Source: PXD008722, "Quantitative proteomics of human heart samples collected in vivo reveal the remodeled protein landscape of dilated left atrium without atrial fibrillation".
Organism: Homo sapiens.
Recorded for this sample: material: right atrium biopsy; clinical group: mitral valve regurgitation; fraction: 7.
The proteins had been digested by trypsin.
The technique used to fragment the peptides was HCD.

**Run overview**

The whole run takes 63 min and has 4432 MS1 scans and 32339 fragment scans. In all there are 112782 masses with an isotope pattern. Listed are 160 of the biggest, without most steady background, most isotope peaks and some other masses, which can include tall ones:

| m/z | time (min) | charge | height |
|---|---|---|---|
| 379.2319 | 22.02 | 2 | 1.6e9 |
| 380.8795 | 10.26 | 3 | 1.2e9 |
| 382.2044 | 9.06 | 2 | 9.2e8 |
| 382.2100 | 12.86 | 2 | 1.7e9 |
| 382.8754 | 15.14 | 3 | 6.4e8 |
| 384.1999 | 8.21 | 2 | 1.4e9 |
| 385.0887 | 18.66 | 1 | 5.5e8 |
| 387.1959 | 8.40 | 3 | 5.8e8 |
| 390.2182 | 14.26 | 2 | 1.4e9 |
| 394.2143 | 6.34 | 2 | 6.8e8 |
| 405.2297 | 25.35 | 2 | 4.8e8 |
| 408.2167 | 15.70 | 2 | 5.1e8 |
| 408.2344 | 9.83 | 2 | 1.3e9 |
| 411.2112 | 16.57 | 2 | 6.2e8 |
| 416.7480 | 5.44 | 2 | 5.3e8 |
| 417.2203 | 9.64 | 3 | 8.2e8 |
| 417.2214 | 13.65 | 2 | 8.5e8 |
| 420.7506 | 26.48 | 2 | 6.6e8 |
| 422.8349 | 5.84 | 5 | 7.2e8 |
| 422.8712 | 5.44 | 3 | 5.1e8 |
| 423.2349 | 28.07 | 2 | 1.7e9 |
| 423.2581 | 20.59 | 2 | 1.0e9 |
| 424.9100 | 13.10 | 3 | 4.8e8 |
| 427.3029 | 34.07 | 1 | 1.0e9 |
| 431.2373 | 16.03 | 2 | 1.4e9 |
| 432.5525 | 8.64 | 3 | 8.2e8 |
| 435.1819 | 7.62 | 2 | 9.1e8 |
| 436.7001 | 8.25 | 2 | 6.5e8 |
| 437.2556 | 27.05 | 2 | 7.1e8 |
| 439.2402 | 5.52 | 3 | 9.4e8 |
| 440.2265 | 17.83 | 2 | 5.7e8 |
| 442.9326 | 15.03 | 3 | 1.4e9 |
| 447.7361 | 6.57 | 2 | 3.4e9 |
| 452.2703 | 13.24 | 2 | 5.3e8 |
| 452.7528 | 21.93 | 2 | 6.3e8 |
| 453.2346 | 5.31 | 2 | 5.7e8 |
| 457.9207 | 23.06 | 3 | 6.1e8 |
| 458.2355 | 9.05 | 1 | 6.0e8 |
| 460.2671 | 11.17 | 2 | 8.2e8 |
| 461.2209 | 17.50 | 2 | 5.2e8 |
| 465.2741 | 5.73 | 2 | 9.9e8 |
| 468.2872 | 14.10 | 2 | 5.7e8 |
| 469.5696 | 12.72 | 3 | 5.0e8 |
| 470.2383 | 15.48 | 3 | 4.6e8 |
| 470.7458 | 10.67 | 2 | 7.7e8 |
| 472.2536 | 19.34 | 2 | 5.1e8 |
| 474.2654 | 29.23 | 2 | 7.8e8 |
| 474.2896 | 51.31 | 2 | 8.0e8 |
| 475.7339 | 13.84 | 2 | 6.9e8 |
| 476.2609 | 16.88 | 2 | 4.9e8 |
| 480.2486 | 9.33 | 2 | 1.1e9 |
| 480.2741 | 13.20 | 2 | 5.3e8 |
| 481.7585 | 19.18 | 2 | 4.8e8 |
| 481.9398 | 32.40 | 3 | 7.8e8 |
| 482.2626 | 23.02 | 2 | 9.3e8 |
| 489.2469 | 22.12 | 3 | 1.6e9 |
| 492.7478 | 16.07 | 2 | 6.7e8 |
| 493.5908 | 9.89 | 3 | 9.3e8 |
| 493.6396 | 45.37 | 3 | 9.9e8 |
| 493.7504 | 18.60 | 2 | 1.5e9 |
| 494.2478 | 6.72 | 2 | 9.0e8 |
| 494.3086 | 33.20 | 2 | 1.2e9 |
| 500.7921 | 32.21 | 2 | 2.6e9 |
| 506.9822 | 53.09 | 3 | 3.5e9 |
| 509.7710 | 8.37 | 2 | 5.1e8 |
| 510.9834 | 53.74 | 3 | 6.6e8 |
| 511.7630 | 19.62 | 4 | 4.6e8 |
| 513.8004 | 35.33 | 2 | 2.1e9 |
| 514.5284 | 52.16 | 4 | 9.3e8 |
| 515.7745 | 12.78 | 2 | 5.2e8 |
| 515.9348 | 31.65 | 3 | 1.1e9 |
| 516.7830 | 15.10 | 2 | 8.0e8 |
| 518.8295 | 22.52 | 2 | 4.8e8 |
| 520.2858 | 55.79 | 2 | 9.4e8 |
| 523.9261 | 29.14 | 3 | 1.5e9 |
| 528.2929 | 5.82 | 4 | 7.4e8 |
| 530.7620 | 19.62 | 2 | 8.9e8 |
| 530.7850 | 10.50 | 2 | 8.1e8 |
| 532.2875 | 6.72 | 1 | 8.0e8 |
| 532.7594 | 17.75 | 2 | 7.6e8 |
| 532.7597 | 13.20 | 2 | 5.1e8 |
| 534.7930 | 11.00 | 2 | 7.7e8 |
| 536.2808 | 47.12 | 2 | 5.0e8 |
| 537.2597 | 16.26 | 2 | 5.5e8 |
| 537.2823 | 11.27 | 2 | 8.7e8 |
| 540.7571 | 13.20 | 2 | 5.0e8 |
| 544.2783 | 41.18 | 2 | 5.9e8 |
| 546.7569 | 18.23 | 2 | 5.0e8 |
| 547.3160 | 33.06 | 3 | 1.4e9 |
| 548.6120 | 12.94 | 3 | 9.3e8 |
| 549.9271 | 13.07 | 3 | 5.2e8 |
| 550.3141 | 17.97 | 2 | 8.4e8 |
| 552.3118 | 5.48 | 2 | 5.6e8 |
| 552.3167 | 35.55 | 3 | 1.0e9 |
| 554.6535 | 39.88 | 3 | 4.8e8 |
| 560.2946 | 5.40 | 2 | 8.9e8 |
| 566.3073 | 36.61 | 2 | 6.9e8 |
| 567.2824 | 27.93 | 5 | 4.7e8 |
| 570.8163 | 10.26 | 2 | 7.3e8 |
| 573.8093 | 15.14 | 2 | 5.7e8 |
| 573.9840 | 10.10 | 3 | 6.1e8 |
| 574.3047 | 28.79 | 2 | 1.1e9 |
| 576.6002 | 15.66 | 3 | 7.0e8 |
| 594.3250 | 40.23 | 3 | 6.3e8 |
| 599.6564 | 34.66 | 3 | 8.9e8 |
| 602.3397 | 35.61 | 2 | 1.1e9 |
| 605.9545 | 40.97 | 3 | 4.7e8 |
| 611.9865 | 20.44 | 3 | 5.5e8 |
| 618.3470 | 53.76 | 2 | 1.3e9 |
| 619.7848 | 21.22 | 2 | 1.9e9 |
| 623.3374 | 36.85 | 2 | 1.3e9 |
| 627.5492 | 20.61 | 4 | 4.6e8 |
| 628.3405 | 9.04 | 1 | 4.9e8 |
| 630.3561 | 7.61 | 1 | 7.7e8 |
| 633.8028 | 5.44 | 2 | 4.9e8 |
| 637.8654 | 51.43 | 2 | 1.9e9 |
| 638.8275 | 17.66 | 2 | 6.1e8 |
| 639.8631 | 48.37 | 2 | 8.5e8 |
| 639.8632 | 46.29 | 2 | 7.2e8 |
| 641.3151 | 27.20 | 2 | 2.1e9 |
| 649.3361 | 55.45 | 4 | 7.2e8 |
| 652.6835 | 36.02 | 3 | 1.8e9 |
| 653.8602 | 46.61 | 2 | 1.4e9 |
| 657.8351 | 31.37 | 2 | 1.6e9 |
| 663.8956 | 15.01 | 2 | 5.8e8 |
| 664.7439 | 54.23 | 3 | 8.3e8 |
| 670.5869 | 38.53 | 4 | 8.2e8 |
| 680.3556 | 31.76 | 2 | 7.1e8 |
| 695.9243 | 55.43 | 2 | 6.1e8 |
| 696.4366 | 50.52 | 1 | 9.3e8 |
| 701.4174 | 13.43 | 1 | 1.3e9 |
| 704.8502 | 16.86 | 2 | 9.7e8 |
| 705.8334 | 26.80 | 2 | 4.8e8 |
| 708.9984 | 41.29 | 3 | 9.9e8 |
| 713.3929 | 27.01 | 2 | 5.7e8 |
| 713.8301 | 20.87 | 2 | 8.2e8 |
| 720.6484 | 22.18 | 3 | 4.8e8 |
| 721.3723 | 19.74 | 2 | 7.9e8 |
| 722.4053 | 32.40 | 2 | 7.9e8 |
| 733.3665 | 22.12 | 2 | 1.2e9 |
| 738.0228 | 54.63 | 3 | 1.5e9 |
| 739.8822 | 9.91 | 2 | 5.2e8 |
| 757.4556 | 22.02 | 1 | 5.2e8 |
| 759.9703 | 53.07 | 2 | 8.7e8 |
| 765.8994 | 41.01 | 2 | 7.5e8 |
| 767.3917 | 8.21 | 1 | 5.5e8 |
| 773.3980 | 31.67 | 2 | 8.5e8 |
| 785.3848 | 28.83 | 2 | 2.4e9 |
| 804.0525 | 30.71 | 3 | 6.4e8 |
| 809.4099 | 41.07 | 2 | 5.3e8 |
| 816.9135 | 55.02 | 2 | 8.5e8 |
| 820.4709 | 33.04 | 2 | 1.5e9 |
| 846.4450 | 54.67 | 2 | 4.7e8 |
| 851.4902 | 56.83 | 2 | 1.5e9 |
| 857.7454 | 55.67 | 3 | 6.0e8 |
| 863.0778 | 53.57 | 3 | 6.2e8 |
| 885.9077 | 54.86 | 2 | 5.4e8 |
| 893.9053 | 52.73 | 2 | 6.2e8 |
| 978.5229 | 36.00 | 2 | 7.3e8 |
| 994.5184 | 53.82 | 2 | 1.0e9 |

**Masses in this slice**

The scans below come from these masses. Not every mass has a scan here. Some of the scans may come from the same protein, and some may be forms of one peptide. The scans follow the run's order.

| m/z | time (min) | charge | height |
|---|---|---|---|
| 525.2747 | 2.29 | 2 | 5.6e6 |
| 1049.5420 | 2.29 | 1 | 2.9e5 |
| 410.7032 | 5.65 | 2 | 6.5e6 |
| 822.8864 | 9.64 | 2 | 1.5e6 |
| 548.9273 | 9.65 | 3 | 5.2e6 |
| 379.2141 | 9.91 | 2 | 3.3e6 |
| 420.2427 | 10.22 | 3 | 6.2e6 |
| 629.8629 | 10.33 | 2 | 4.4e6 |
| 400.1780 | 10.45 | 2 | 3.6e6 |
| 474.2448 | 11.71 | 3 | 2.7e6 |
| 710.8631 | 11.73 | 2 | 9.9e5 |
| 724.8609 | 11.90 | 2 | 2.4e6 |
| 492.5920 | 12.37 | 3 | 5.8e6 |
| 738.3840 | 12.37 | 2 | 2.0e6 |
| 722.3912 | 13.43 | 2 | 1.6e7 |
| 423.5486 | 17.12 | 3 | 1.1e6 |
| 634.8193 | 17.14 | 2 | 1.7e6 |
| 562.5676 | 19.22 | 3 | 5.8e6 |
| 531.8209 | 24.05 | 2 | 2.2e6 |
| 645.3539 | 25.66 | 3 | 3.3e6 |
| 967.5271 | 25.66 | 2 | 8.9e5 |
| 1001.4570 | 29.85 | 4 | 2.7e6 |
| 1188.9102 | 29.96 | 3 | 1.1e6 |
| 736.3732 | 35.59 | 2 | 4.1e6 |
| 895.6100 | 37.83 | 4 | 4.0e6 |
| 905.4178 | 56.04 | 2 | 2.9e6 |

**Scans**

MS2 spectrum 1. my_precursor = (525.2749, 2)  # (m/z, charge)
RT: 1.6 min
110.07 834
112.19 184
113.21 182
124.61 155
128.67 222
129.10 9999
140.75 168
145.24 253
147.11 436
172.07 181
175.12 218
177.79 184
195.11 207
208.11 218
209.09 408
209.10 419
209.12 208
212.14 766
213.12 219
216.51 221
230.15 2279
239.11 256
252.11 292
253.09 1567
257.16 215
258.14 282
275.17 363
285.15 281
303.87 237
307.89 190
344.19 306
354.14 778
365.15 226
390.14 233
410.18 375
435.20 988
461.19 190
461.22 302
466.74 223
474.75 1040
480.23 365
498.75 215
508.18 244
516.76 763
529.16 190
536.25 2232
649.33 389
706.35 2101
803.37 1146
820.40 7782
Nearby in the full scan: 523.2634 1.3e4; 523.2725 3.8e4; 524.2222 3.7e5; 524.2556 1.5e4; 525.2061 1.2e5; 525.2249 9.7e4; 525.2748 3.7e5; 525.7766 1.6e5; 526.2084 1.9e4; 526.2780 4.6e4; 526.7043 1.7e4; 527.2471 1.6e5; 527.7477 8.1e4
Potential peptides:
  TKNGITC[Carbamidomethyl]QK - near certain
Protein: Plasminogen (PLG, P00747)
Ions assigned: [(147.11, "y1"), (275.17, "y2"), (435.20, "y3"), (536.25, "y4"), (649.33, "y5"), (706.35, "y6"), (820.40, "y7"), (474.75, "y8^2"), (230.15, "b2"), (344.19, "b3"), (129.10, "y1-H2O"), (257.16, "y2-H2O"), (258.14, "y2-NH3"), (803.37, "y7-NH3"), (212.14, "b2-H2O"), (213.12, "b2-NH3"), (516.76, "precursor-NH3^2"), (172.07, "int NG"), (285.15, "int NGI"), (390.14, "int TC[Carbamidomethyl]Q")]

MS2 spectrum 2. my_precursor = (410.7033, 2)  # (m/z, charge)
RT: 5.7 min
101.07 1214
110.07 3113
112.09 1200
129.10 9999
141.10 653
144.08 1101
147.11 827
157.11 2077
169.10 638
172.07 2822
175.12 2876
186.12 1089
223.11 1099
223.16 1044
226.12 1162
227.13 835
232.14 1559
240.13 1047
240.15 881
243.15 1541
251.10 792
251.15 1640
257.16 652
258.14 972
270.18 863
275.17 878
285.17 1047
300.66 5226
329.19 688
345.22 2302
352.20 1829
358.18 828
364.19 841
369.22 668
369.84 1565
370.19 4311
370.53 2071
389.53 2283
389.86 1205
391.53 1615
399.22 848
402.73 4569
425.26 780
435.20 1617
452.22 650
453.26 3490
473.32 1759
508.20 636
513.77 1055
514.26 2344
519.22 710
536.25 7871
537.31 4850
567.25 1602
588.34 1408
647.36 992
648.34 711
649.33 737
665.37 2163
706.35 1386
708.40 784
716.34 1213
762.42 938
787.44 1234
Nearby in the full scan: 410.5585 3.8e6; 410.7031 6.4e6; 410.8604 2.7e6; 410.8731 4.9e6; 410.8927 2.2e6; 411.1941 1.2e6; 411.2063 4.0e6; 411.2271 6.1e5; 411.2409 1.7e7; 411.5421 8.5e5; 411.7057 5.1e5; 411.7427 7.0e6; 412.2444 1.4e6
Compared with scan 1, the neutral mass is about 229.14 Da lighter. The peaks in common include that scan's y1, y2, y3, y4, y5 and y6.
Potential peptides:
  NGITC[Carbamidomethyl]QK - near certain
Protein: Plasminogen (PLG, P00747)
Ions assigned: [(147.11, "y1"), (275.17, "y2"), (435.20, "y3"), (536.25, "y4"), (649.33, "y5"), (706.35, "y6"), (172.07, "b2"), (129.10, "y1-H2O"), (258.14, "y2-NH3"), (519.22, "y4-NH3"), (144.08, "a2"), (257.16, "a3"), (101.07, "imm. Q")]
Likely co-fragmented peptide: RQPAPPR, charge 2, m/z 411.24; its peaks: y1 175.12, b2 285.17, y3 369.22, b4 453.26, y5 537.31, b6 647.36, y6 665.37

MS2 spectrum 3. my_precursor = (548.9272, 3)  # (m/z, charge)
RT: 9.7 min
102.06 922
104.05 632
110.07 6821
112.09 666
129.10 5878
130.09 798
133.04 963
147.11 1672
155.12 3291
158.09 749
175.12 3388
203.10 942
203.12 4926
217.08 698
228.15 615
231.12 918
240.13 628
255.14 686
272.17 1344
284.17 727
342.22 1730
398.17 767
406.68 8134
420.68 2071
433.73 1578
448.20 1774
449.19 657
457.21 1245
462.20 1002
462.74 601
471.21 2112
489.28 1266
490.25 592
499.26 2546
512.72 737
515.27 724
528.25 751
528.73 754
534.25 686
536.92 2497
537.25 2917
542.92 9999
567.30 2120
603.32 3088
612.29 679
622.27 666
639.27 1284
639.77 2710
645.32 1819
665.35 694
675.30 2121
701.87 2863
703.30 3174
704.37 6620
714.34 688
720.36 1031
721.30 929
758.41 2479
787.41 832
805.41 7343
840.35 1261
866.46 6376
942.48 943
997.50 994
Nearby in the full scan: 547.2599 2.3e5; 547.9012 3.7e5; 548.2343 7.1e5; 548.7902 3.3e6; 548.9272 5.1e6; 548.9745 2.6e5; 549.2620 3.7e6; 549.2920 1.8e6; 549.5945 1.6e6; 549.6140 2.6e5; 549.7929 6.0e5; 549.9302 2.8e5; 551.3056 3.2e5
Potential peptides:
  RAPW[Dioxidation]C[Carbamidomethyl]HTTNSQVR - very likely
Protein: Plasminogen (PLG, P00747)
Ions assigned: [(175.12, "y1"), (489.28, "y4"), (603.32, "y5"), (704.37, "y6"), (805.41, "y7"), (942.48, "y8"), (228.15, "b2"), (703.30, "b5"), (840.35, "b6"), (420.68, "b6^2"), (471.21, "b7^2"), (622.27, "b10^2"), (158.09, "y1-NH3"), (787.41, "y7-H2O"), (462.74, "y8-H2O^2"), (462.20, "b7-H2O^2"), (512.72, "b8-H2O^2"), (675.30, "a5"), (542.92, "precursor-H2O^3"), (203.10, "int TT"), (110.07, "imm. H"), (112.09, "imm. R-NH3"), (133.04, "imm. C(cam)")]

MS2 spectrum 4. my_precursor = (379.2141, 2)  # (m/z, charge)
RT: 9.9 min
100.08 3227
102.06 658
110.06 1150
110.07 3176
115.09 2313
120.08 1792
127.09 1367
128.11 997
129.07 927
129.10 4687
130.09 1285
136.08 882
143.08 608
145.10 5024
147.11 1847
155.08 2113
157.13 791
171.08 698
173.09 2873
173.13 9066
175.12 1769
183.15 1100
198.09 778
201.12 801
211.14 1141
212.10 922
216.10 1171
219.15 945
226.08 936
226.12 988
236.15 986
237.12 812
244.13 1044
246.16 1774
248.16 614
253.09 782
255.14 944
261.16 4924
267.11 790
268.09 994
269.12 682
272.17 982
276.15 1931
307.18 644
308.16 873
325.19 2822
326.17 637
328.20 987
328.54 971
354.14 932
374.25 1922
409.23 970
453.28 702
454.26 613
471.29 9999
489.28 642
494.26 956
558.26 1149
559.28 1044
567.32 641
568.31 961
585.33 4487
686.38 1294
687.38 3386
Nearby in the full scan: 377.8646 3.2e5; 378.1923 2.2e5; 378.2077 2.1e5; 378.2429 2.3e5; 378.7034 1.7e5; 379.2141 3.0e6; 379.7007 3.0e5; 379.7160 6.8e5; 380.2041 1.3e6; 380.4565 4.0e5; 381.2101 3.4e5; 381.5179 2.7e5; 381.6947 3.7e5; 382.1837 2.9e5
Potential peptides:
  ATNPLNK - very likely
Protein: ADP-ribosylation factor-binding protein GGA1 (GGA1, Q9UJY5)
Ions assigned: [(147.11, "y1"), (261.16, "y2"), (471.29, "y4"), (236.15, "y4^2"), (585.33, "y5"), (686.38, "y6"), (173.09, "b2"), (129.10, "y1-H2O"), (130.09, "y1-NH3"), (244.13, "y2-NH3"), (453.28, "y4-H2O"), (454.26, "y4-NH3"), (568.31, "y5-NH3"), (155.08, "b2-H2O"), (269.12, "b3-H2O"), (145.10, "a2"), (325.19, "int NPL")]

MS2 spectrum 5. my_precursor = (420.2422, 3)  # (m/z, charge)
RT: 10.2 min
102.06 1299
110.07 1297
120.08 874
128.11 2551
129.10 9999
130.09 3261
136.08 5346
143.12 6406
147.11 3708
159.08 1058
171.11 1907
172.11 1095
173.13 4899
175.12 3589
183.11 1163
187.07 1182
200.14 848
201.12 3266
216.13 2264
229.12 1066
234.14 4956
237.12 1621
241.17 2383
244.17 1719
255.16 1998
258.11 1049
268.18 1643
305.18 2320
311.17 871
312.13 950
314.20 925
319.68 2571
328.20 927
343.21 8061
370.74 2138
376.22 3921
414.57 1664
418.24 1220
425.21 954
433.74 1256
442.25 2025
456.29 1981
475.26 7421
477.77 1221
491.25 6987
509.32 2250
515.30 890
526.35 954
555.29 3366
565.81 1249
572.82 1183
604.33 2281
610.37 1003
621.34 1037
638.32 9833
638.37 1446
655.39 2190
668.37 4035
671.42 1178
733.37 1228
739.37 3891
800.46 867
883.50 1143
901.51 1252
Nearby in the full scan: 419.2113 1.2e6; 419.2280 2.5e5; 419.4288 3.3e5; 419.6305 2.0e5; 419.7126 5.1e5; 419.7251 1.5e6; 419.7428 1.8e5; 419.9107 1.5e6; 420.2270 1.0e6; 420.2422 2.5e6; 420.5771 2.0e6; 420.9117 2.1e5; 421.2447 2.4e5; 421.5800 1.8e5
Potential peptides:
  KRLQELDAASK - near certain
Protein: Clathrin light chain B (CLTB, P09497)
Ions assigned: [(147.11, "y1"), (234.14, "y2"), (305.18, "y3"), (376.22, "y4"), (491.25, "y5"), (604.33, "y6"), (733.37, "y7"), (565.81, "y10^2"), (526.35, "b4"), (655.39, "b5"), (328.20, "b5^2"), (883.50, "b7"), (442.25, "b7^2"), (477.77, "b8^2"), (129.10, "y1-H2O"), (130.09, "y1-NH3"), (216.13, "y2-H2O"), (237.12, "y5-H2O^2"), (268.18, "b2-NH3"), (509.32, "b4-NH3"), (255.16, "b4-NH3^2"), (319.68, "b5-NH3^2"), (433.74, "b7-NH3^2"), (414.57, "precursor-NH3^3"), (258.11, "int DAA"), (102.06, "imm. E")]

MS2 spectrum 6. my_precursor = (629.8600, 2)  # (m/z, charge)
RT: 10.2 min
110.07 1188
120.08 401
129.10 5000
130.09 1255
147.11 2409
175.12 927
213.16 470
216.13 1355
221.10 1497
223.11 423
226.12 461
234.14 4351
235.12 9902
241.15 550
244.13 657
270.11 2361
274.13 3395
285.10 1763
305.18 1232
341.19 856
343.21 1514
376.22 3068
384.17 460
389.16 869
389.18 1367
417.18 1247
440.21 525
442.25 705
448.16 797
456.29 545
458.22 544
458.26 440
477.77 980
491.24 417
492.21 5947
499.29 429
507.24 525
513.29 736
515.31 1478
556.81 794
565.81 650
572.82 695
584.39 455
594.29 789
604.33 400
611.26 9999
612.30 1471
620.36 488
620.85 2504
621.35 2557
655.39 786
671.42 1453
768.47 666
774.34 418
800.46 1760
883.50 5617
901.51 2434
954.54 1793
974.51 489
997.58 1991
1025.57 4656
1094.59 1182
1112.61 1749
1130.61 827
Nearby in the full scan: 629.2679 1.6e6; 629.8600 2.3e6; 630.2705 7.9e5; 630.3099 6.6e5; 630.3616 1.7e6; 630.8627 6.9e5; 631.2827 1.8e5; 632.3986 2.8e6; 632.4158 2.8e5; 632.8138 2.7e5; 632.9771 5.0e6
The same neutral mass as scan 5, at another charge and at about the same time. The peaks in common include scan 5's b8^2, y1, y2, y3, y4, y5, y6 and y10^2.
Potential peptides:
  KRLQELDAASK - near certain
Protein: Clathrin light chain B (CLTB, P09497)
Ions assigned: [(147.11, "y1"), (234.14, "y2"), (305.18, "y3"), (376.22, "y4"), (491.24, "y5"), (604.33, "y6"), (974.51, "y9"), (1130.61, "y10"), (565.81, "y10^2"), (655.39, "b5"), (768.47, "b6"), (883.50, "b7"), (442.25, "b7^2"), (954.54, "b8"), (477.77, "b8^2"), (1025.57, "b9"), (513.29, "b9^2"), (1112.61, "b10"), (556.81, "b10^2"), (129.10, "y1-H2O"), (130.09, "y1-NH3"), (216.13, "y2-H2O"), (1094.59, "b10-H2O"), (997.58, "a9"), (620.85, "precursor-H2O^2"), (621.35, "precursor-NH3^2")]
Likely co-fragmented peptide: LDKTESKIPAR, charge 2, m/z 629.36; its peaks: y1 175.12, y3 343.21, y4 456.29, b4 458.26, y5 584.39, y6 671.42, y7 800.46, y8 901.51

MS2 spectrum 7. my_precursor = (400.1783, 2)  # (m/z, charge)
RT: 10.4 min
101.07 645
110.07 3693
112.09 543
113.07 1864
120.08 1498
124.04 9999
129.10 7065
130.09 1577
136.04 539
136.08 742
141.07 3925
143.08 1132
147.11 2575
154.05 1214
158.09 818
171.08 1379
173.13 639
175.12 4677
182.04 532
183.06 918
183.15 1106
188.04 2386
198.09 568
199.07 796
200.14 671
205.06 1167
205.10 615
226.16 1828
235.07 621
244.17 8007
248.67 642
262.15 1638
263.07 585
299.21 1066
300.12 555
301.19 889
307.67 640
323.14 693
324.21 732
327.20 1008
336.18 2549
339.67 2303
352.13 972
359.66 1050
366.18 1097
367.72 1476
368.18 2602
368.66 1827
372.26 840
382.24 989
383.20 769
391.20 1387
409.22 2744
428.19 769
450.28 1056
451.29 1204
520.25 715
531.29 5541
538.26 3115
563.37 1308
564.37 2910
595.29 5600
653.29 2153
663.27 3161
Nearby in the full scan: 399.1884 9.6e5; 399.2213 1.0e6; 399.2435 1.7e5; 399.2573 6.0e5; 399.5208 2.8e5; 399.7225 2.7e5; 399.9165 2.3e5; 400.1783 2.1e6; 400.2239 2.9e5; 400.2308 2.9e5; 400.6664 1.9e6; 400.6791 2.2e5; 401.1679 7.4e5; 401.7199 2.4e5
Potential peptides:
  GM[Oxidation]GFM[Oxidation]PK - likely
  GM[Oxidation]GYMPK - long shot
Protein: Coronin-6 (CORO6, Q6QEF8), if the peptide is right
Ions assigned, assuming the first: [(147.11, "y1"), (244.17, "y2"), (391.20, "y3"), (595.29, "y5"), (205.06, "b2"), (129.10, "y1-H2O"), (130.09, "y1-NH3"), (226.16, "y2-H2O"), (327.20, "y3-CH4SO"), (531.29, "y5-CH4SO"), (141.07, "b2-CH4SO"), (198.09, "b3-CH4SO"), (368.18, "precursor-CH4SO^2"), (352.13, "int M[Oxidation]GF"), (120.08, "imm. F")]

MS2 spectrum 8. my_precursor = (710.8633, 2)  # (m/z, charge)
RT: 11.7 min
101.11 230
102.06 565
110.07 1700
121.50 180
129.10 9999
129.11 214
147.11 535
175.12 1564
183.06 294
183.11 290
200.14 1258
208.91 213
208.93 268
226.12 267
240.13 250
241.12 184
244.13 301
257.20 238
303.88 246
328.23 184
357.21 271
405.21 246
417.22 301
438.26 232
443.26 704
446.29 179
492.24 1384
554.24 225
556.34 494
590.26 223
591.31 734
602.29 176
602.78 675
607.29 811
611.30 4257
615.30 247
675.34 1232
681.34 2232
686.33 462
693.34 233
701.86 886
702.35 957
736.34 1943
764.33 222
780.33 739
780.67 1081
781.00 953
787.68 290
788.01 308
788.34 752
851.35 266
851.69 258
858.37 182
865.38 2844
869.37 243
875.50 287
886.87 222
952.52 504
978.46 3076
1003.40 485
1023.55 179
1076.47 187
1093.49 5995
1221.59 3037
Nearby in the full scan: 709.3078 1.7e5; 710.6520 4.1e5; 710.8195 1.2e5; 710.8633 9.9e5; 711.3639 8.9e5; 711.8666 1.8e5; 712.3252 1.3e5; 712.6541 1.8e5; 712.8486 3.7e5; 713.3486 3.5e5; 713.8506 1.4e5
Potential peptides:
  AKKDLEEW[Trp->Kynurenin]NQR - very likely
Protein: Clathrin light chain B (CLTB, P09497)
Ions assigned: [(175.12, "y1"), (417.22, "y3"), (607.29, "y4"), (736.34, "y5"), (865.38, "y6"), (978.46, "y7"), (1093.49, "y8"), (1221.59, "y9"), (611.30, "y9^2"), (675.34, "y10^2"), (200.14, "b2"), (328.23, "b3"), (443.26, "b4"), (556.34, "b5"), (590.26, "y4-NH3"), (1076.47, "y8-NH3"), (602.29, "y9-H2O^2"), (602.78, "y9-NH3^2"), (183.11, "b2-NH3"), (615.30, "b10-NH3^2"), (701.86, "precursor-H2O^2"), (702.35, "precursor-NH3^2"), (244.13, "int KD"), (257.20, "int KK"), (357.21, "int KDL"), (101.11, "imm. K"), (102.06, "imm. E")]

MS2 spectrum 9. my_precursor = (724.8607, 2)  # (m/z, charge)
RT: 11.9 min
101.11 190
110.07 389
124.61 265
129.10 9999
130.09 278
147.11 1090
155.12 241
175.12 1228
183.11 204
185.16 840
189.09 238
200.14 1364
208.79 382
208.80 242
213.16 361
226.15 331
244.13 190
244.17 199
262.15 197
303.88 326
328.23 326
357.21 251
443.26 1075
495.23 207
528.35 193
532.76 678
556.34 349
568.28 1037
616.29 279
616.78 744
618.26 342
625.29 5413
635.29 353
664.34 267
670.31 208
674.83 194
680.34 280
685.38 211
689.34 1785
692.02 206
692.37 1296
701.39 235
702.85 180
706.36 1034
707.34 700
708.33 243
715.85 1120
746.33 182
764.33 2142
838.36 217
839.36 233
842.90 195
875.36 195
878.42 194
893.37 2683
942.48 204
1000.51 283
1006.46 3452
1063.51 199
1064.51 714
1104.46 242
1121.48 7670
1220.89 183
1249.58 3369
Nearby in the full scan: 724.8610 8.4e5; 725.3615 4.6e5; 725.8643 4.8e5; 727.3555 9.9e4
Compared with scan 8, this peptide measures about 27.99 Da heavier. Shared peaks include that scan's b2, b3, b4, b5 and y1. Moved by the same mass: that scan's y4 to 635.29, y5 to 764.33, y6 to 893.37, y7 to 1006.46, y8 to 1121.48.
Potential peptides:
  AKKDLEEW[Dioxidation]NQR - toss-up
Protein: Clathrin light chain B (CLTB, P09497), if the peptide is right
Ions assigned: [(175.12, "y1"), (635.29, "y4"), (764.33, "y5"), (893.37, "y6"), (1006.46, "y7"), (1121.48, "y8"), (1249.58, "y9"), (625.29, "y9^2"), (689.34, "y10^2"), (200.14, "b2"), (328.23, "b3"), (443.26, "b4"), (556.34, "b5"), (685.38, "b6"), (618.26, "y4-NH3"), (875.36, "y6-H2O"), (1104.46, "y8-NH3"), (616.29, "y9-H2O^2"), (616.78, "y9-NH3^2"), (183.11, "b2-NH3"), (528.35, "a5"), (715.85, "precursor-H2O^2"), (244.13, "int KD"), (357.21, "int KDL"), (101.11, "imm. K")]

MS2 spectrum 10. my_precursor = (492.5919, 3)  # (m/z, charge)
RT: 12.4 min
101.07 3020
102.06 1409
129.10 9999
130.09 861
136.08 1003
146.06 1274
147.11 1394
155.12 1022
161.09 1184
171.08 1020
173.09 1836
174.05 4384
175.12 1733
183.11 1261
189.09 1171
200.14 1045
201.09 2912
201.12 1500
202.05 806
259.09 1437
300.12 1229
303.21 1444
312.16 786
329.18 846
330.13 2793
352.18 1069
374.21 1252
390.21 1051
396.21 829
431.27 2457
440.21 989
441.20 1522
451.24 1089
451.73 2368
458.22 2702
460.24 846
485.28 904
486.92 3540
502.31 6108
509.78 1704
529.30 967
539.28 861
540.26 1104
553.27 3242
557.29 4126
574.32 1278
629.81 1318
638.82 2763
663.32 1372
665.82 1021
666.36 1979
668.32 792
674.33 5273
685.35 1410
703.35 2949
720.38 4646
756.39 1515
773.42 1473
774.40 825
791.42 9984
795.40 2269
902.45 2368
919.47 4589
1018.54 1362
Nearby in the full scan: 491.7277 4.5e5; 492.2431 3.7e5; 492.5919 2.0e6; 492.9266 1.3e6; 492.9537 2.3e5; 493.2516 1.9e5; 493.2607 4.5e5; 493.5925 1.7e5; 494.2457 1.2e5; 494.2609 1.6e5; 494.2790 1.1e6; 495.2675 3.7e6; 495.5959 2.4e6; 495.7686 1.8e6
Potential peptides:
  KAEEVQAW[Dioxidation]AQRK - very likely
Protein: Small ribosomal subunit protein mS26 (MRPS26, Q9BYN8)
Ions assigned: [(147.11, "y1"), (303.21, "y2"), (431.27, "y3"), (502.31, "y4"), (720.38, "y5"), (791.42, "y6"), (396.21, "y6^2"), (919.47, "y7"), (460.24, "y7^2"), (1018.54, "y8"), (509.78, "y8^2"), (638.82, "y10^2"), (674.33, "y11^2"), (200.14, "b2"), (329.18, "b3"), (458.22, "b4"), (557.29, "b5"), (685.35, "b6"), (756.39, "b7"), (129.10, "y1-H2O"), (130.09, "y1-NH3"), (485.28, "y4-NH3"), (703.35, "y5-NH3"), (352.18, "y5-NH3^2"), (774.40, "y6-NH3"), (902.45, "y7-NH3"), (451.73, "y7-NH3^2"), (629.81, "y10-H2O^2"), (665.82, "y11-NH3^2"), (183.11, "b2-NH3"), (312.16, "b3-NH3"), (440.21, "b4-H2O"), (441.20, "b4-NH3"), (539.28, "b5-H2O"), (540.26, "b5-NH3"), (668.32, "b6-NH3"), (529.30, "a5"), (486.92, "precursor-NH3^3"), (173.09, "int AE-CO"), (201.09, "int AE"), (259.09, "int EE"), (330.13, "int AEE"), (101.07, "imm. Q"), (102.06, "imm. E")]

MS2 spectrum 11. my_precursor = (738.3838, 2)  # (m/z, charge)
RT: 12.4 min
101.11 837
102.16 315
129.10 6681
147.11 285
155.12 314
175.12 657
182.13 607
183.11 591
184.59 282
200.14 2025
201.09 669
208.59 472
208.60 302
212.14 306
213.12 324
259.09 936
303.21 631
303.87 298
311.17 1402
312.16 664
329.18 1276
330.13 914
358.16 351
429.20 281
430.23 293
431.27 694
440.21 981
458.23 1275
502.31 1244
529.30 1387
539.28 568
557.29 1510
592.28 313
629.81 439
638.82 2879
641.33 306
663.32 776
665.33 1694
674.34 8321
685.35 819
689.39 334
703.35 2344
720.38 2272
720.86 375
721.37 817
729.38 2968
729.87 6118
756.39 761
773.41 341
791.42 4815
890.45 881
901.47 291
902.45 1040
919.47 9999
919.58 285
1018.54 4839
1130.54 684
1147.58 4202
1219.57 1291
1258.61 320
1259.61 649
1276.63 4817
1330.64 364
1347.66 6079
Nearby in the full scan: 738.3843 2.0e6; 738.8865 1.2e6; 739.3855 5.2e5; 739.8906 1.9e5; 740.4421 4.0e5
The same neutral mass as scan 10, at another charge and at about the same time. The peaks in common include scan 10's y3, y4, y5, y6, y7, y8, y10^2 and y11^2.
Potential peptides:
  KAEEVQAW[Dioxidation]AQRK - very likely
Protein: Small ribosomal subunit protein mS26 (MRPS26, Q9BYN8)
Ions assigned: [(147.11, "y1"), (303.21, "y2"), (431.27, "y3"), (502.31, "y4"), (720.38, "y5"), (791.42, "y6"), (919.47, "y7"), (1018.54, "y8"), (1147.58, "y9"), (1276.63, "y10"), (638.82, "y10^2"), (1347.66, "y11"), (674.34, "y11^2"), (200.14, "b2"), (329.18, "b3"), (458.23, "b4"), (557.29, "b5"), (685.35, "b6"), (756.39, "b7"), (665.33, "b11^2"), (129.10, "y1-H2O"), (703.35, "y5-NH3"), (902.45, "y7-NH3"), (1258.61, "y10-H2O"), (1259.61, "y10-NH3"), (629.81, "y10-H2O^2"), (1330.64, "y11-NH3"), (182.13, "b2-H2O"), (183.11, "b2-NH3"), (311.17, "b3-H2O"), (312.16, "b3-NH3"), (440.21, "b4-H2O"), (539.28, "b5-H2O"), (101.11, "a1"), (430.23, "a4"), (529.30, "a5"), (729.38, "precursor-H2O^2"), (729.87, "precursor-NH3^2"), (201.09, "int AE"), (259.09, "int EE"), (330.13, "int AEE"), (358.16, "int EEV"), (429.20, "int AEEV")]

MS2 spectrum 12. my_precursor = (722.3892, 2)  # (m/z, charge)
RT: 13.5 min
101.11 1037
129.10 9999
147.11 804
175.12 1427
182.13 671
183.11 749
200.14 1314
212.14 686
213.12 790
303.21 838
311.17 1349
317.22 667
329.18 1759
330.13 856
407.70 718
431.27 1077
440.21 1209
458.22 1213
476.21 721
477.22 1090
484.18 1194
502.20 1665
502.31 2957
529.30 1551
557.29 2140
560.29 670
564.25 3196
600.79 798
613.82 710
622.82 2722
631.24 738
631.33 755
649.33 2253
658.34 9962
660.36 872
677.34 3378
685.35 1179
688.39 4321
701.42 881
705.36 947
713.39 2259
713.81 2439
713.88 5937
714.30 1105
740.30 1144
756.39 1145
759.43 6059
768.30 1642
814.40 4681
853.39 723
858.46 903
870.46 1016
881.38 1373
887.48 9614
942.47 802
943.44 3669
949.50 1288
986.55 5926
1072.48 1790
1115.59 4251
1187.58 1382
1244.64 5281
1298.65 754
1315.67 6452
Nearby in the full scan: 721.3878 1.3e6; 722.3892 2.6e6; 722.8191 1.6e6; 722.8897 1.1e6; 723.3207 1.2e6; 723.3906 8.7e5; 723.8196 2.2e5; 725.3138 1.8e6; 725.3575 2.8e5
Against scan 11, this peptide measures about 31.99 Da lighter. Shared peaks include scan 11's b4, b5, b6, b7, y1, y2, y3 and y4. Moved by the same mass, divided by the ion's charge: scan 11's b11^2 to 649.33, y5 to 688.39, y6 to 759.43, y7 to 887.48, y8 to 986.55.
Potential peptides:
  KAEEVQAWAQRK - near certain
Protein: Small ribosomal subunit protein mS26 (MRPS26, Q9BYN8)
Ions assigned: [(147.11, "y1"), (303.21, "y2"), (431.27, "y3"), (502.31, "y4"), (688.39, "y5"), (759.43, "y6"), (887.48, "y7"), (986.55, "y8"), (1115.59, "y9"), (1244.64, "y10"), (622.82, "y10^2"), (1315.67, "y11"), (658.34, "y11^2"), (200.14, "b2"), (329.18, "b3"), (458.22, "b4"), (557.29, "b5"), (685.35, "b6"), (756.39, "b7"), (942.47, "b8"), (649.33, "b11^2"), (129.10, "y1-H2O"), (870.46, "y7-NH3"), (613.82, "y10-H2O^2"), (1298.65, "y11-NH3"), (182.13, "b2-H2O"), (183.11, "b2-NH3"), (311.17, "b3-H2O"), (440.21, "b4-H2O"), (101.11, "a1"), (529.30, "a5"), (713.39, "precursor-H2O^2"), (713.88, "precursor-NH3^2"), (330.13, "int AEE")]

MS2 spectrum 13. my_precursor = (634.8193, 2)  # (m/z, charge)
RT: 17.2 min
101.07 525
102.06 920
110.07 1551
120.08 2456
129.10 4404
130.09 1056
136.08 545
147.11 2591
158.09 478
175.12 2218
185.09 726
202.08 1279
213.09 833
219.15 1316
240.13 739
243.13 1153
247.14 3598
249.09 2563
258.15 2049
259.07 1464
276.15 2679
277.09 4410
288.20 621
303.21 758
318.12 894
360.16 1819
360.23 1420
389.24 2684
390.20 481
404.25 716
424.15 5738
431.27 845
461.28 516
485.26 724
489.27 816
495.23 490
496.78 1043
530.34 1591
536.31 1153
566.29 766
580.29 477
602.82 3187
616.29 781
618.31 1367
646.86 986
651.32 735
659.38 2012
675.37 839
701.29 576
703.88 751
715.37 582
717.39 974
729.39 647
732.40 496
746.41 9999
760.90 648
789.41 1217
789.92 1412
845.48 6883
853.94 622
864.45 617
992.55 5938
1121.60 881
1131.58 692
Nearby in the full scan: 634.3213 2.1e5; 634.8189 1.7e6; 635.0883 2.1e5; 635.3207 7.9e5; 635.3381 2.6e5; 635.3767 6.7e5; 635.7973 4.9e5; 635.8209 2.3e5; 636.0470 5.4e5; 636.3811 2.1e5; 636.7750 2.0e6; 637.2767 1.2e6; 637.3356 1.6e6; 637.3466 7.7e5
Potential peptides:
  M[Oxidation]EFVSEVQRK - near certain
Protein: Small ribosomal subunit protein mS26 (MRPS26, Q9BYN8)
Ions assigned: [(147.11, "y1"), (303.21, "y2"), (431.27, "y3"), (530.34, "y4"), (659.38, "y5"), (746.41, "y6"), (845.48, "y7"), (992.55, "y8"), (496.78, "y8^2"), (1121.60, "y9"), (277.09, "b2"), (424.15, "b3"), (129.10, "y1-H2O"), (130.09, "y1-NH3"), (729.39, "y6-NH3"), (213.09, "b2-CH4SO"), (259.07, "b2-H2O"), (360.16, "b3-CH4SO"), (249.09, "a2"), (602.82, "precursor-CH4SO^2"), (219.15, "int FV-CO"), (247.14, "int FV"), (101.07, "imm. Q"), (102.06, "imm. E"), (120.08, "imm. F")]

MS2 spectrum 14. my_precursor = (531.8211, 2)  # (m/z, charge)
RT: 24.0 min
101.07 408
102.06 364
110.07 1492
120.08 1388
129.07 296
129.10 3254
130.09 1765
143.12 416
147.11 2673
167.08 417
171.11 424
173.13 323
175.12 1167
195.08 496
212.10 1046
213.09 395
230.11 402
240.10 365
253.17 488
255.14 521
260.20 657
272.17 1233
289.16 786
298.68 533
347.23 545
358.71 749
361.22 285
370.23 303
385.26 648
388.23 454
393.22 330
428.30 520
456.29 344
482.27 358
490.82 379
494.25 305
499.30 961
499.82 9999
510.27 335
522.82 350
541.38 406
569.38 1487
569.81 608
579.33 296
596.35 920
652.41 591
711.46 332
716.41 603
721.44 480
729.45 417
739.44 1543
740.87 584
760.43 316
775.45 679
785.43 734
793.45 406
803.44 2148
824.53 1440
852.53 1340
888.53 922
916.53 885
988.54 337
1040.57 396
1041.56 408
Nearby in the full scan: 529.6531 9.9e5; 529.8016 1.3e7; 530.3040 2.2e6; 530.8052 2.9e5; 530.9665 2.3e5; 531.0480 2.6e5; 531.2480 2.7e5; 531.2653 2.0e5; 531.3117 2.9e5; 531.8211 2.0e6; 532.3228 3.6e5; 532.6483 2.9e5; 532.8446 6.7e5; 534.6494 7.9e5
Potential peptides:
  LRSVLM[Oxidation]SLK - near certain
Protein: Clathrin light chain B (CLTB, P09497)
Ions assigned: [(147.11, "y1"), (260.20, "y2"), (347.23, "y3"), (793.45, "y7"), (456.29, "b4"), (569.38, "b5"), (716.41, "b6"), (358.71, "b6^2"), (803.44, "b7"), (916.53, "b8"), (129.10, "y1-H2O"), (130.09, "y1-NH3"), (729.45, "y7-CH4SO"), (253.17, "b2-NH3"), (652.41, "b6-CH4SO"), (739.44, "b7-CH4SO"), (785.43, "b7-H2O"), (393.22, "b7-H2O^2"), (852.53, "b8-CH4SO"), (428.30, "a4"), (541.38, "a5"), (775.45, "a7"), (888.53, "a8"), (499.82, "precursor-CH4SO^2"), (522.82, "precursor-H2O^2")]

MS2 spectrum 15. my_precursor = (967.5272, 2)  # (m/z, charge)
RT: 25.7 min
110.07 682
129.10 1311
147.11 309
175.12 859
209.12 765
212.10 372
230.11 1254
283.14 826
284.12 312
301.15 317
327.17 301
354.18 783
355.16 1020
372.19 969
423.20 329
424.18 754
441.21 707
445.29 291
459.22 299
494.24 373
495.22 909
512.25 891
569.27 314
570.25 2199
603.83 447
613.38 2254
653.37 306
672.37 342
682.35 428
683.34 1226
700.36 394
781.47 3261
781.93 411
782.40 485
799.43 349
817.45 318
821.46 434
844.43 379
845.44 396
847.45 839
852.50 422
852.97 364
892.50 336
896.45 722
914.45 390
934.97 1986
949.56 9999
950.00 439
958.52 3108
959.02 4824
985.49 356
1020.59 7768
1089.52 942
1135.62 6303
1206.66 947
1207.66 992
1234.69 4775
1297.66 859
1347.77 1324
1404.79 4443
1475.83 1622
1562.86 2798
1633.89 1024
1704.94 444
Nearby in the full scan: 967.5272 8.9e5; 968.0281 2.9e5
Potential peptides:
  QTAASAGLVDAPAPAPAAARK - near certain
Protein: Synapsin-2 (SYN2, Q92777)
Ions assigned: [(147.11, "y1"), (445.29, "y4"), (613.38, "y6"), (781.47, "y8"), (852.50, "y9"), (949.56, "y10"), (1020.59, "y11"), (1135.62, "y12"), (1234.69, "y13"), (1347.77, "y14"), (1404.79, "y15"), (1475.83, "y16"), (1562.86, "y17"), (781.93, "y17^2"), (1633.89, "y18"), (817.45, "y18^2"), (1704.94, "y19"), (852.97, "y19^2"), (230.11, "b2"), (301.15, "b3"), (372.19, "b4"), (459.22, "b5"), (700.36, "b8"), (799.43, "b9"), (914.45, "b10"), (985.49, "b11"), (129.10, "y1-H2O"), (212.10, "b2-H2O"), (283.14, "b3-H2O"), (284.12, "b3-NH3"), (354.18, "b4-H2O"), (355.16, "b4-NH3"), (441.21, "b5-H2O"), (512.25, "b6-H2O"), (569.27, "b7-H2O"), (570.25, "b7-NH3"), (682.35, "b8-H2O"), (683.34, "b8-NH3"), (782.40, "b9-NH3"), (896.45, "b10-H2O"), (672.37, "a8"), (958.52, "precursor-H2O^2"), (959.02, "precursor-NH3^2")]

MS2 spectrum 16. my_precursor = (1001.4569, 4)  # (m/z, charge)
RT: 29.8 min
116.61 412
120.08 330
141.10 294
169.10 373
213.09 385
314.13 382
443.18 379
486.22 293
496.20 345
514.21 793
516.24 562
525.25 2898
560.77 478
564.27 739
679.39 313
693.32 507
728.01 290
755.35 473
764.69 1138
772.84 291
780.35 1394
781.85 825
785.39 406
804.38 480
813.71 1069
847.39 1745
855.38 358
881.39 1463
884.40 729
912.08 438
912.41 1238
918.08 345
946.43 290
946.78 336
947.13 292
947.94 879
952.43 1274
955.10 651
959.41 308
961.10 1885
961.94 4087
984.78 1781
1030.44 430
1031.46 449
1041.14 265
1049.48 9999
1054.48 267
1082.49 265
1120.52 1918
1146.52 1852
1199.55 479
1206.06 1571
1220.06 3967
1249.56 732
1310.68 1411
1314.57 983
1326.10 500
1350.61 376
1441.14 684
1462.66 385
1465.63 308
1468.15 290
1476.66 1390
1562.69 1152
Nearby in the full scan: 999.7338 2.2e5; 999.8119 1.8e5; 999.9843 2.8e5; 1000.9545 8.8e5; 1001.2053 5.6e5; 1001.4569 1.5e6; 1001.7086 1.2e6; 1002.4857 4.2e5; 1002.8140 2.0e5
Potential peptides:
  LQNPSREVC[Carbamidomethyl]DN[Deamidated]SREHVPSGQFPDTEAPATSETSNSR as its M+2 isotope - likely
  LQN[Deamidated]PSREVC[Carbamidomethyl]DNSREHVPSGQFPDTEAPATSETSNSR as its M+2 isotope - long shot
Protein: Starch-binding domain-containing protein 1 (STBD1, O95210)
Ions assigned, assuming the first: [(564.27, "y5"), (693.32, "y6"), (780.35, "y7"), (881.39, "y8"), (952.43, "y9"), (1049.48, "y10"), (525.25, "y10^2"), (1120.52, "y11"), (560.77, "y11^2"), (1249.56, "y12"), (1350.61, "y13"), (1465.63, "y14"), (1562.69, "y15"), (781.85, "y15^2"), (855.38, "y16^2"), (1199.55, "b10"), (1314.57, "b11"), (912.41, "b15^2"), (961.94, "b16^2"), (1082.49, "b19^2"), (1146.52, "b20^2"), (764.69, "b20^3"), (1220.06, "b21^2"), (813.71, "b21^3"), (1326.10, "b23^2"), (884.40, "b23^3"), (918.08, "b24^3"), (1441.14, "b25^2"), (961.10, "b25^3"), (1476.66, "b26^2"), (984.78, "b26^3"), (516.24, "y10-H2O^2"), (772.84, "y15-H2O^2"), (1468.15, "b26-NH3^2"), (141.10, "int AP-CO"), (169.10, "int AP"), (213.09, "int PD"), (314.13, "int PDT"), (443.18, "int PDTE"), (486.22, "int PATSE"), (514.21, "int PDTEA"), (120.08, "imm. F")]

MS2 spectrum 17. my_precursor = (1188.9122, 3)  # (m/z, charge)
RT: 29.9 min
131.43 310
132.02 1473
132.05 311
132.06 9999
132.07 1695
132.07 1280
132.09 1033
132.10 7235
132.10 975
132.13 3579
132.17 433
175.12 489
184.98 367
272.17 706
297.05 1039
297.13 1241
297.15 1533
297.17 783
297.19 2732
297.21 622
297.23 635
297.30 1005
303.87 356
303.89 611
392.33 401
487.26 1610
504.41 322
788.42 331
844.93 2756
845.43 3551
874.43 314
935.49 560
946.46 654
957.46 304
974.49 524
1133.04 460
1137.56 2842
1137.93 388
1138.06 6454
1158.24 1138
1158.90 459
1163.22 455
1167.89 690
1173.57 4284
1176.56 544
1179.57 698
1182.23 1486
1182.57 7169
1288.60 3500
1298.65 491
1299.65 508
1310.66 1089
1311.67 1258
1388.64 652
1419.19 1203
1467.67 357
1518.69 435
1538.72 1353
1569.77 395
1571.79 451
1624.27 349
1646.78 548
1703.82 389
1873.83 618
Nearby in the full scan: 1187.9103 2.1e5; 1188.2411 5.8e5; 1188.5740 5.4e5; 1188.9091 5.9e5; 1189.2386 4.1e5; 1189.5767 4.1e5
Potential peptides:
  RATTVTGTPC[Carbamidomethyl]QDWAAQEPHRHSIFTPETNPR as its M+3 isotope - very likely
Protein: Plasminogen (PLG, P00747)
Ions assigned: [(175.12, "y1"), (272.17, "y2"), (487.26, "y4"), (1298.65, "y11"), (844.93, "y14^2"), (1137.56, "y19^2"), (788.42, "b8"), (1173.57, "b11"), (1288.60, "b12"), (1182.23, "precursor-NH3^3"), (845.43, "y14^2+i"), (1138.06, "y19^2+i"), (1182.57, "precursor-NH3^3+i"), (1299.65, "y11+i")]

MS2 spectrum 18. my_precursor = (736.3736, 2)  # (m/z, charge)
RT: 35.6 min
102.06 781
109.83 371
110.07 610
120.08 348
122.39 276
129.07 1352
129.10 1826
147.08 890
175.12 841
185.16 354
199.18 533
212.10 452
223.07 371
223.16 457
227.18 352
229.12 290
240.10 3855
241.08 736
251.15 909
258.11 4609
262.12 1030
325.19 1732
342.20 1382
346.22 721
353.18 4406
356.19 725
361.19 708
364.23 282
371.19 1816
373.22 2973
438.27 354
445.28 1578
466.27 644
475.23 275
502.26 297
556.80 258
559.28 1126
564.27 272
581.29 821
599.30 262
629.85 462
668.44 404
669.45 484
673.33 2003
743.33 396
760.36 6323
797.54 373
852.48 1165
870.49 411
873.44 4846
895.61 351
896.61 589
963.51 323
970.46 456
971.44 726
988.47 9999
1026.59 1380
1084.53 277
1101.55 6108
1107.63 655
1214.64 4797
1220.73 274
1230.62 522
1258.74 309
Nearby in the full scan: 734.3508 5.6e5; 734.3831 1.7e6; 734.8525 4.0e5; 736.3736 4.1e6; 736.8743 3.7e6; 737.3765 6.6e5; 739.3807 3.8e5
Potential peptides:
  EQLLDLSNGEPTR - near certain
Protein: Myocardial zonula adherens protein (MYZAP, P0CAP1)
Ions assigned: [(175.12, "y1"), (373.22, "y3"), (502.26, "y4"), (559.28, "y5"), (673.33, "y6"), (760.36, "y7"), (873.44, "y8"), (988.47, "y9"), (1101.55, "y10"), (1214.64, "y11"), (258.11, "b2"), (371.19, "b3"), (599.30, "b5"), (356.19, "y3-NH3"), (743.33, "y7-NH3"), (970.46, "y9-H2O"), (971.44, "y9-NH3"), (1084.53, "y10-NH3"), (240.10, "b2-H2O"), (241.08, "b2-NH3"), (353.18, "b3-H2O"), (466.27, "b4-H2O"), (581.29, "b5-H2O"), (102.06, "a1"), (199.18, "int LL-CO"), (227.18, "int LL"), (229.12, "int LD"), (342.20, "int LLD")]

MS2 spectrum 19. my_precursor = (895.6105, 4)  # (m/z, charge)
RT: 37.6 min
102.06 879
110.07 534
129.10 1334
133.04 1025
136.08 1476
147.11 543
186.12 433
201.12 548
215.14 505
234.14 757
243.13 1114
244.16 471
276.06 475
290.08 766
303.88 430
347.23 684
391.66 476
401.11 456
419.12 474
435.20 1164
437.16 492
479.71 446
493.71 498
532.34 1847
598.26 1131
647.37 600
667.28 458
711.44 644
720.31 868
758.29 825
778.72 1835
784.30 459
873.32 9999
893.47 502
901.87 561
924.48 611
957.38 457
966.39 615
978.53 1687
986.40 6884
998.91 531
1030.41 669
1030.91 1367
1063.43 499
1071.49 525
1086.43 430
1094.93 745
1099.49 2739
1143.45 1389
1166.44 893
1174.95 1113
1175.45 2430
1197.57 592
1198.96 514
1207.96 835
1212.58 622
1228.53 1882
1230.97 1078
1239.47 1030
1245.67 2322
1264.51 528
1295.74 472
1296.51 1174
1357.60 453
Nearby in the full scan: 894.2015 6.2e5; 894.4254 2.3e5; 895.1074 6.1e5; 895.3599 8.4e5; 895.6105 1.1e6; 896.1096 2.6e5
Potential peptides:
  RYDYC[Carbamidomethyl]DILEC[Carbamidomethyl]EEEC[Carbamidomethyl]M[Oxidation]HC[Carbamidomethyl]SGENYDGKISK as its M+3 isotope - very likely
Protein: Plasminogen (PLG, P00747)
Ions assigned: [(147.11, "y1"), (234.14, "y2"), (347.23, "y3"), (532.34, "y5"), (647.37, "y6"), (924.48, "y8"), (1197.57, "y11"), (1357.60, "y12"), (1030.41, "y17^2"), (1094.93, "y18^2"), (1174.95, "y19^2"), (1239.47, "y20^2"), (1086.43, "y26^3"), (435.20, "b3"), (598.26, "b4"), (758.29, "b5"), (873.32, "b6"), (437.16, "b6^2"), (986.40, "b7"), (493.71, "b7^2"), (1099.49, "b8"), (1228.53, "b9"), (129.10, "y1-H2O"), (957.38, "y16-NH3^2"), (1166.44, "y19-NH3^2"), (1071.49, "a8"), (186.12, "int GK"), (201.12, "int IS"), (215.14, "int LE-CO"), (243.13, "int LE"), (276.06, "int C[Carbamidomethyl]D"), (290.08, "int EC[Carbamidomethyl]"), (401.11, "int EC[Carbamidomethyl]E-H2O"), (419.12, "int EC[Carbamidomethyl]E"), (102.06, "imm. E"), (110.07, "imm. H"), (133.04, "imm. C(cam)"), (136.08, "imm. Y"), (1030.91, "y17^2+i"), (1175.45, "y19^2+i")]

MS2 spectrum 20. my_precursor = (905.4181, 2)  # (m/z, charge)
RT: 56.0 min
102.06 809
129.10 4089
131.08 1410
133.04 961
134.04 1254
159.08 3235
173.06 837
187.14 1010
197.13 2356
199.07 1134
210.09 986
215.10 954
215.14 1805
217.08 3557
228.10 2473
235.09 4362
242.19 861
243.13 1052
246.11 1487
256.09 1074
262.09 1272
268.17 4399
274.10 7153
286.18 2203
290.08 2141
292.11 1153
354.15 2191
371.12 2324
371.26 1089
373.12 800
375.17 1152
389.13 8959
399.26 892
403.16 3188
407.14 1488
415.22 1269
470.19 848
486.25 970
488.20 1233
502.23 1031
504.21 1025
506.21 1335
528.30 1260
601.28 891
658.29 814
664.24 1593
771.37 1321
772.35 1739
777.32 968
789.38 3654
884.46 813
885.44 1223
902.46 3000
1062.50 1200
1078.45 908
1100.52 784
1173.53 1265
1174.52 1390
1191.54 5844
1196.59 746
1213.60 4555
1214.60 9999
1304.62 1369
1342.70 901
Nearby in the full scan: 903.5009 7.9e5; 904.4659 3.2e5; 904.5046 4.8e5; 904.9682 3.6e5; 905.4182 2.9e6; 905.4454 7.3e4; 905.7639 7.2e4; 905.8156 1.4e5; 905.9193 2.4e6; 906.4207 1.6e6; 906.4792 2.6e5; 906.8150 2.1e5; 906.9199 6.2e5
Potential peptides:
  ITALENM[Oxidation]LC[Carbamidomethyl]ELVDGTD - near certain
Protein: Coronin-6 (CORO6, Q6QEF8)
Ions assigned: [(134.04, "y1"), (235.09, "y2"), (292.11, "y3"), (407.14, "y4"), (506.21, "y5"), (215.14, "b2"), (286.18, "b3"), (399.26, "b4"), (528.30, "b5"), (789.38, "b7"), (902.46, "b8"), (1062.50, "b9"), (1191.54, "b10"), (1304.62, "b11"), (217.08, "y2-H2O"), (274.10, "y3-H2O"), (389.13, "y4-H2O"), (488.20, "y5-H2O"), (601.28, "y6-H2O"), (197.13, "b2-H2O"), (268.17, "b3-H2O"), (771.37, "b7-H2O"), (772.35, "b7-NH3"), (884.46, "b8-H2O"), (885.44, "b8-NH3"), (1173.53, "b10-H2O"), (1174.52, "b10-NH3"), (187.14, "a2"), (371.26, "a4"), (131.08, "int GT-CO"), (159.08, "int GT"), (173.06, "int DG"), (215.10, "int VD"), (243.13, "int LE"), (262.09, "int NM[Oxidation]"), (290.08, "int C[Carbamidomethyl]E"), (375.17, "int NM[Oxidation]L"), (403.16, "int LC[Carbamidomethyl]E"), (415.22, "int TALE"), (502.23, "int C[Carbamidomethyl]ELV"), (504.21, "int LENM[Oxidation]"), (102.06, "imm. E"), (133.04, "imm. C(cam)")]

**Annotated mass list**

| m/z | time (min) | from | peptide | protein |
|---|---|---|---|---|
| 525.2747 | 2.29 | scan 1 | TKNGITC[Carbamidomethyl]QK | PLG |
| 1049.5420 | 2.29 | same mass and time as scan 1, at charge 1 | TKNGITC[Carbamidomethyl]QK | PLG |
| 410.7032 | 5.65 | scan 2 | NGITC[Carbamidomethyl]QK | PLG |
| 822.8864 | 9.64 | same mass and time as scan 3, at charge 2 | RAPW[Dioxidation]C[Carbamidomethyl]HTTNSQVR | PLG |
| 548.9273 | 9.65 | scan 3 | RAPW[Dioxidation]C[Carbamidomethyl]HTTNSQVR | PLG |
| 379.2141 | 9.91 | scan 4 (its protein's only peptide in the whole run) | ATNPLNK | GGA1 (rests on one peptide) |
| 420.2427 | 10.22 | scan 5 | KRLQELDAASK | CLTB |
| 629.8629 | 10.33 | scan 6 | KRLQELDAASK | CLTB |
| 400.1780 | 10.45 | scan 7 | GM[Oxidation]GFM[Oxidation]PK (uncertain) | CORO6, if the peptide is right |
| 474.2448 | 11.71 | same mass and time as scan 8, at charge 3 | AKKDLEEW[Trp->Kynurenin]NQR | CLTB |
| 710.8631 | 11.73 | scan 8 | AKKDLEEW[Trp->Kynurenin]NQR | CLTB |
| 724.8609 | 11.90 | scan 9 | AKKDLEEW[Dioxidation]NQR (uncertain) | CLTB, if the peptide is right |
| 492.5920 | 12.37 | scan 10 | KAEEVQAW[Dioxidation]AQRK | MRPS26 |
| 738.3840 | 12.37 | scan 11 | KAEEVQAW[Dioxidation]AQRK | MRPS26 |
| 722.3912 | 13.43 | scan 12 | KAEEVQAWAQRK | MRPS26 |
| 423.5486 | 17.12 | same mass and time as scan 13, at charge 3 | M[Oxidation]EFVSEVQRK | MRPS26 |
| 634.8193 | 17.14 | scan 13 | M[Oxidation]EFVSEVQRK | MRPS26 |
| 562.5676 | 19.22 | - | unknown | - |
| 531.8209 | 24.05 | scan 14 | LRSVLM[Oxidation]SLK | CLTB |
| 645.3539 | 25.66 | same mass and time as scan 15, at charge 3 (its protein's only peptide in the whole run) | QTAASAGLVDAPAPAPAAARK | SYN2 (rests on one peptide) |
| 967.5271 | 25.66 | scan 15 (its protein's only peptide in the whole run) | QTAASAGLVDAPAPAPAAARK | SYN2 (rests on one peptide) |
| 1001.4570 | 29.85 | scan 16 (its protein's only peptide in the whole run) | LQNPSREVC[Carbamidomethyl]DN[Deamidated]SREHVPSGQFPDTEAPATSETSNSR as its M+2 isotope (uncertain) | STBD1 (rests on one peptide) |
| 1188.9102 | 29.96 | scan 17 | RATTVTGTPC[Carbamidomethyl]QDWAAQEPHRHSIFTPETNPR as its M+3 isotope | PLG |
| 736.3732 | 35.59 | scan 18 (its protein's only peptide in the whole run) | EQLLDLSNGEPTR | MYZAP (rests on one peptide) |
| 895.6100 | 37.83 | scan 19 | RYDYC[Carbamidomethyl]DILEC[Carbamidomethyl]EEEC[Carbamidomethyl]M[Oxidation]HC[Carbamidomethyl]SGENYDGKISK as its M+3 isotope | PLG |
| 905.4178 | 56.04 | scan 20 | ITALENM[Oxidation]LC[Carbamidomethyl]ELVDGTD | CORO6 |

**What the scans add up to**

- Scans 1, 2, 3, 17 and 19: 5 peptides of Plasminogen (PLG, P00747). These scans cover residues 118-126, 172-199, 331-343 and 493-523 of its 810 residues.
- Scans 5, 6, 8 and 14: 3 peptides of Clathrin light chain B (CLTB, P09497). These scans cover residues 112-122, 132-142 and 215-223 of its 229 residues. Scan 9 may belong here too.
- Scans 10, 11, 12 and 13: 2 peptides of Small ribosomal subunit protein mS26 (MRPS26, Q9BYN8). These scans cover residues 72-81 and 142-153 of its 205 residues.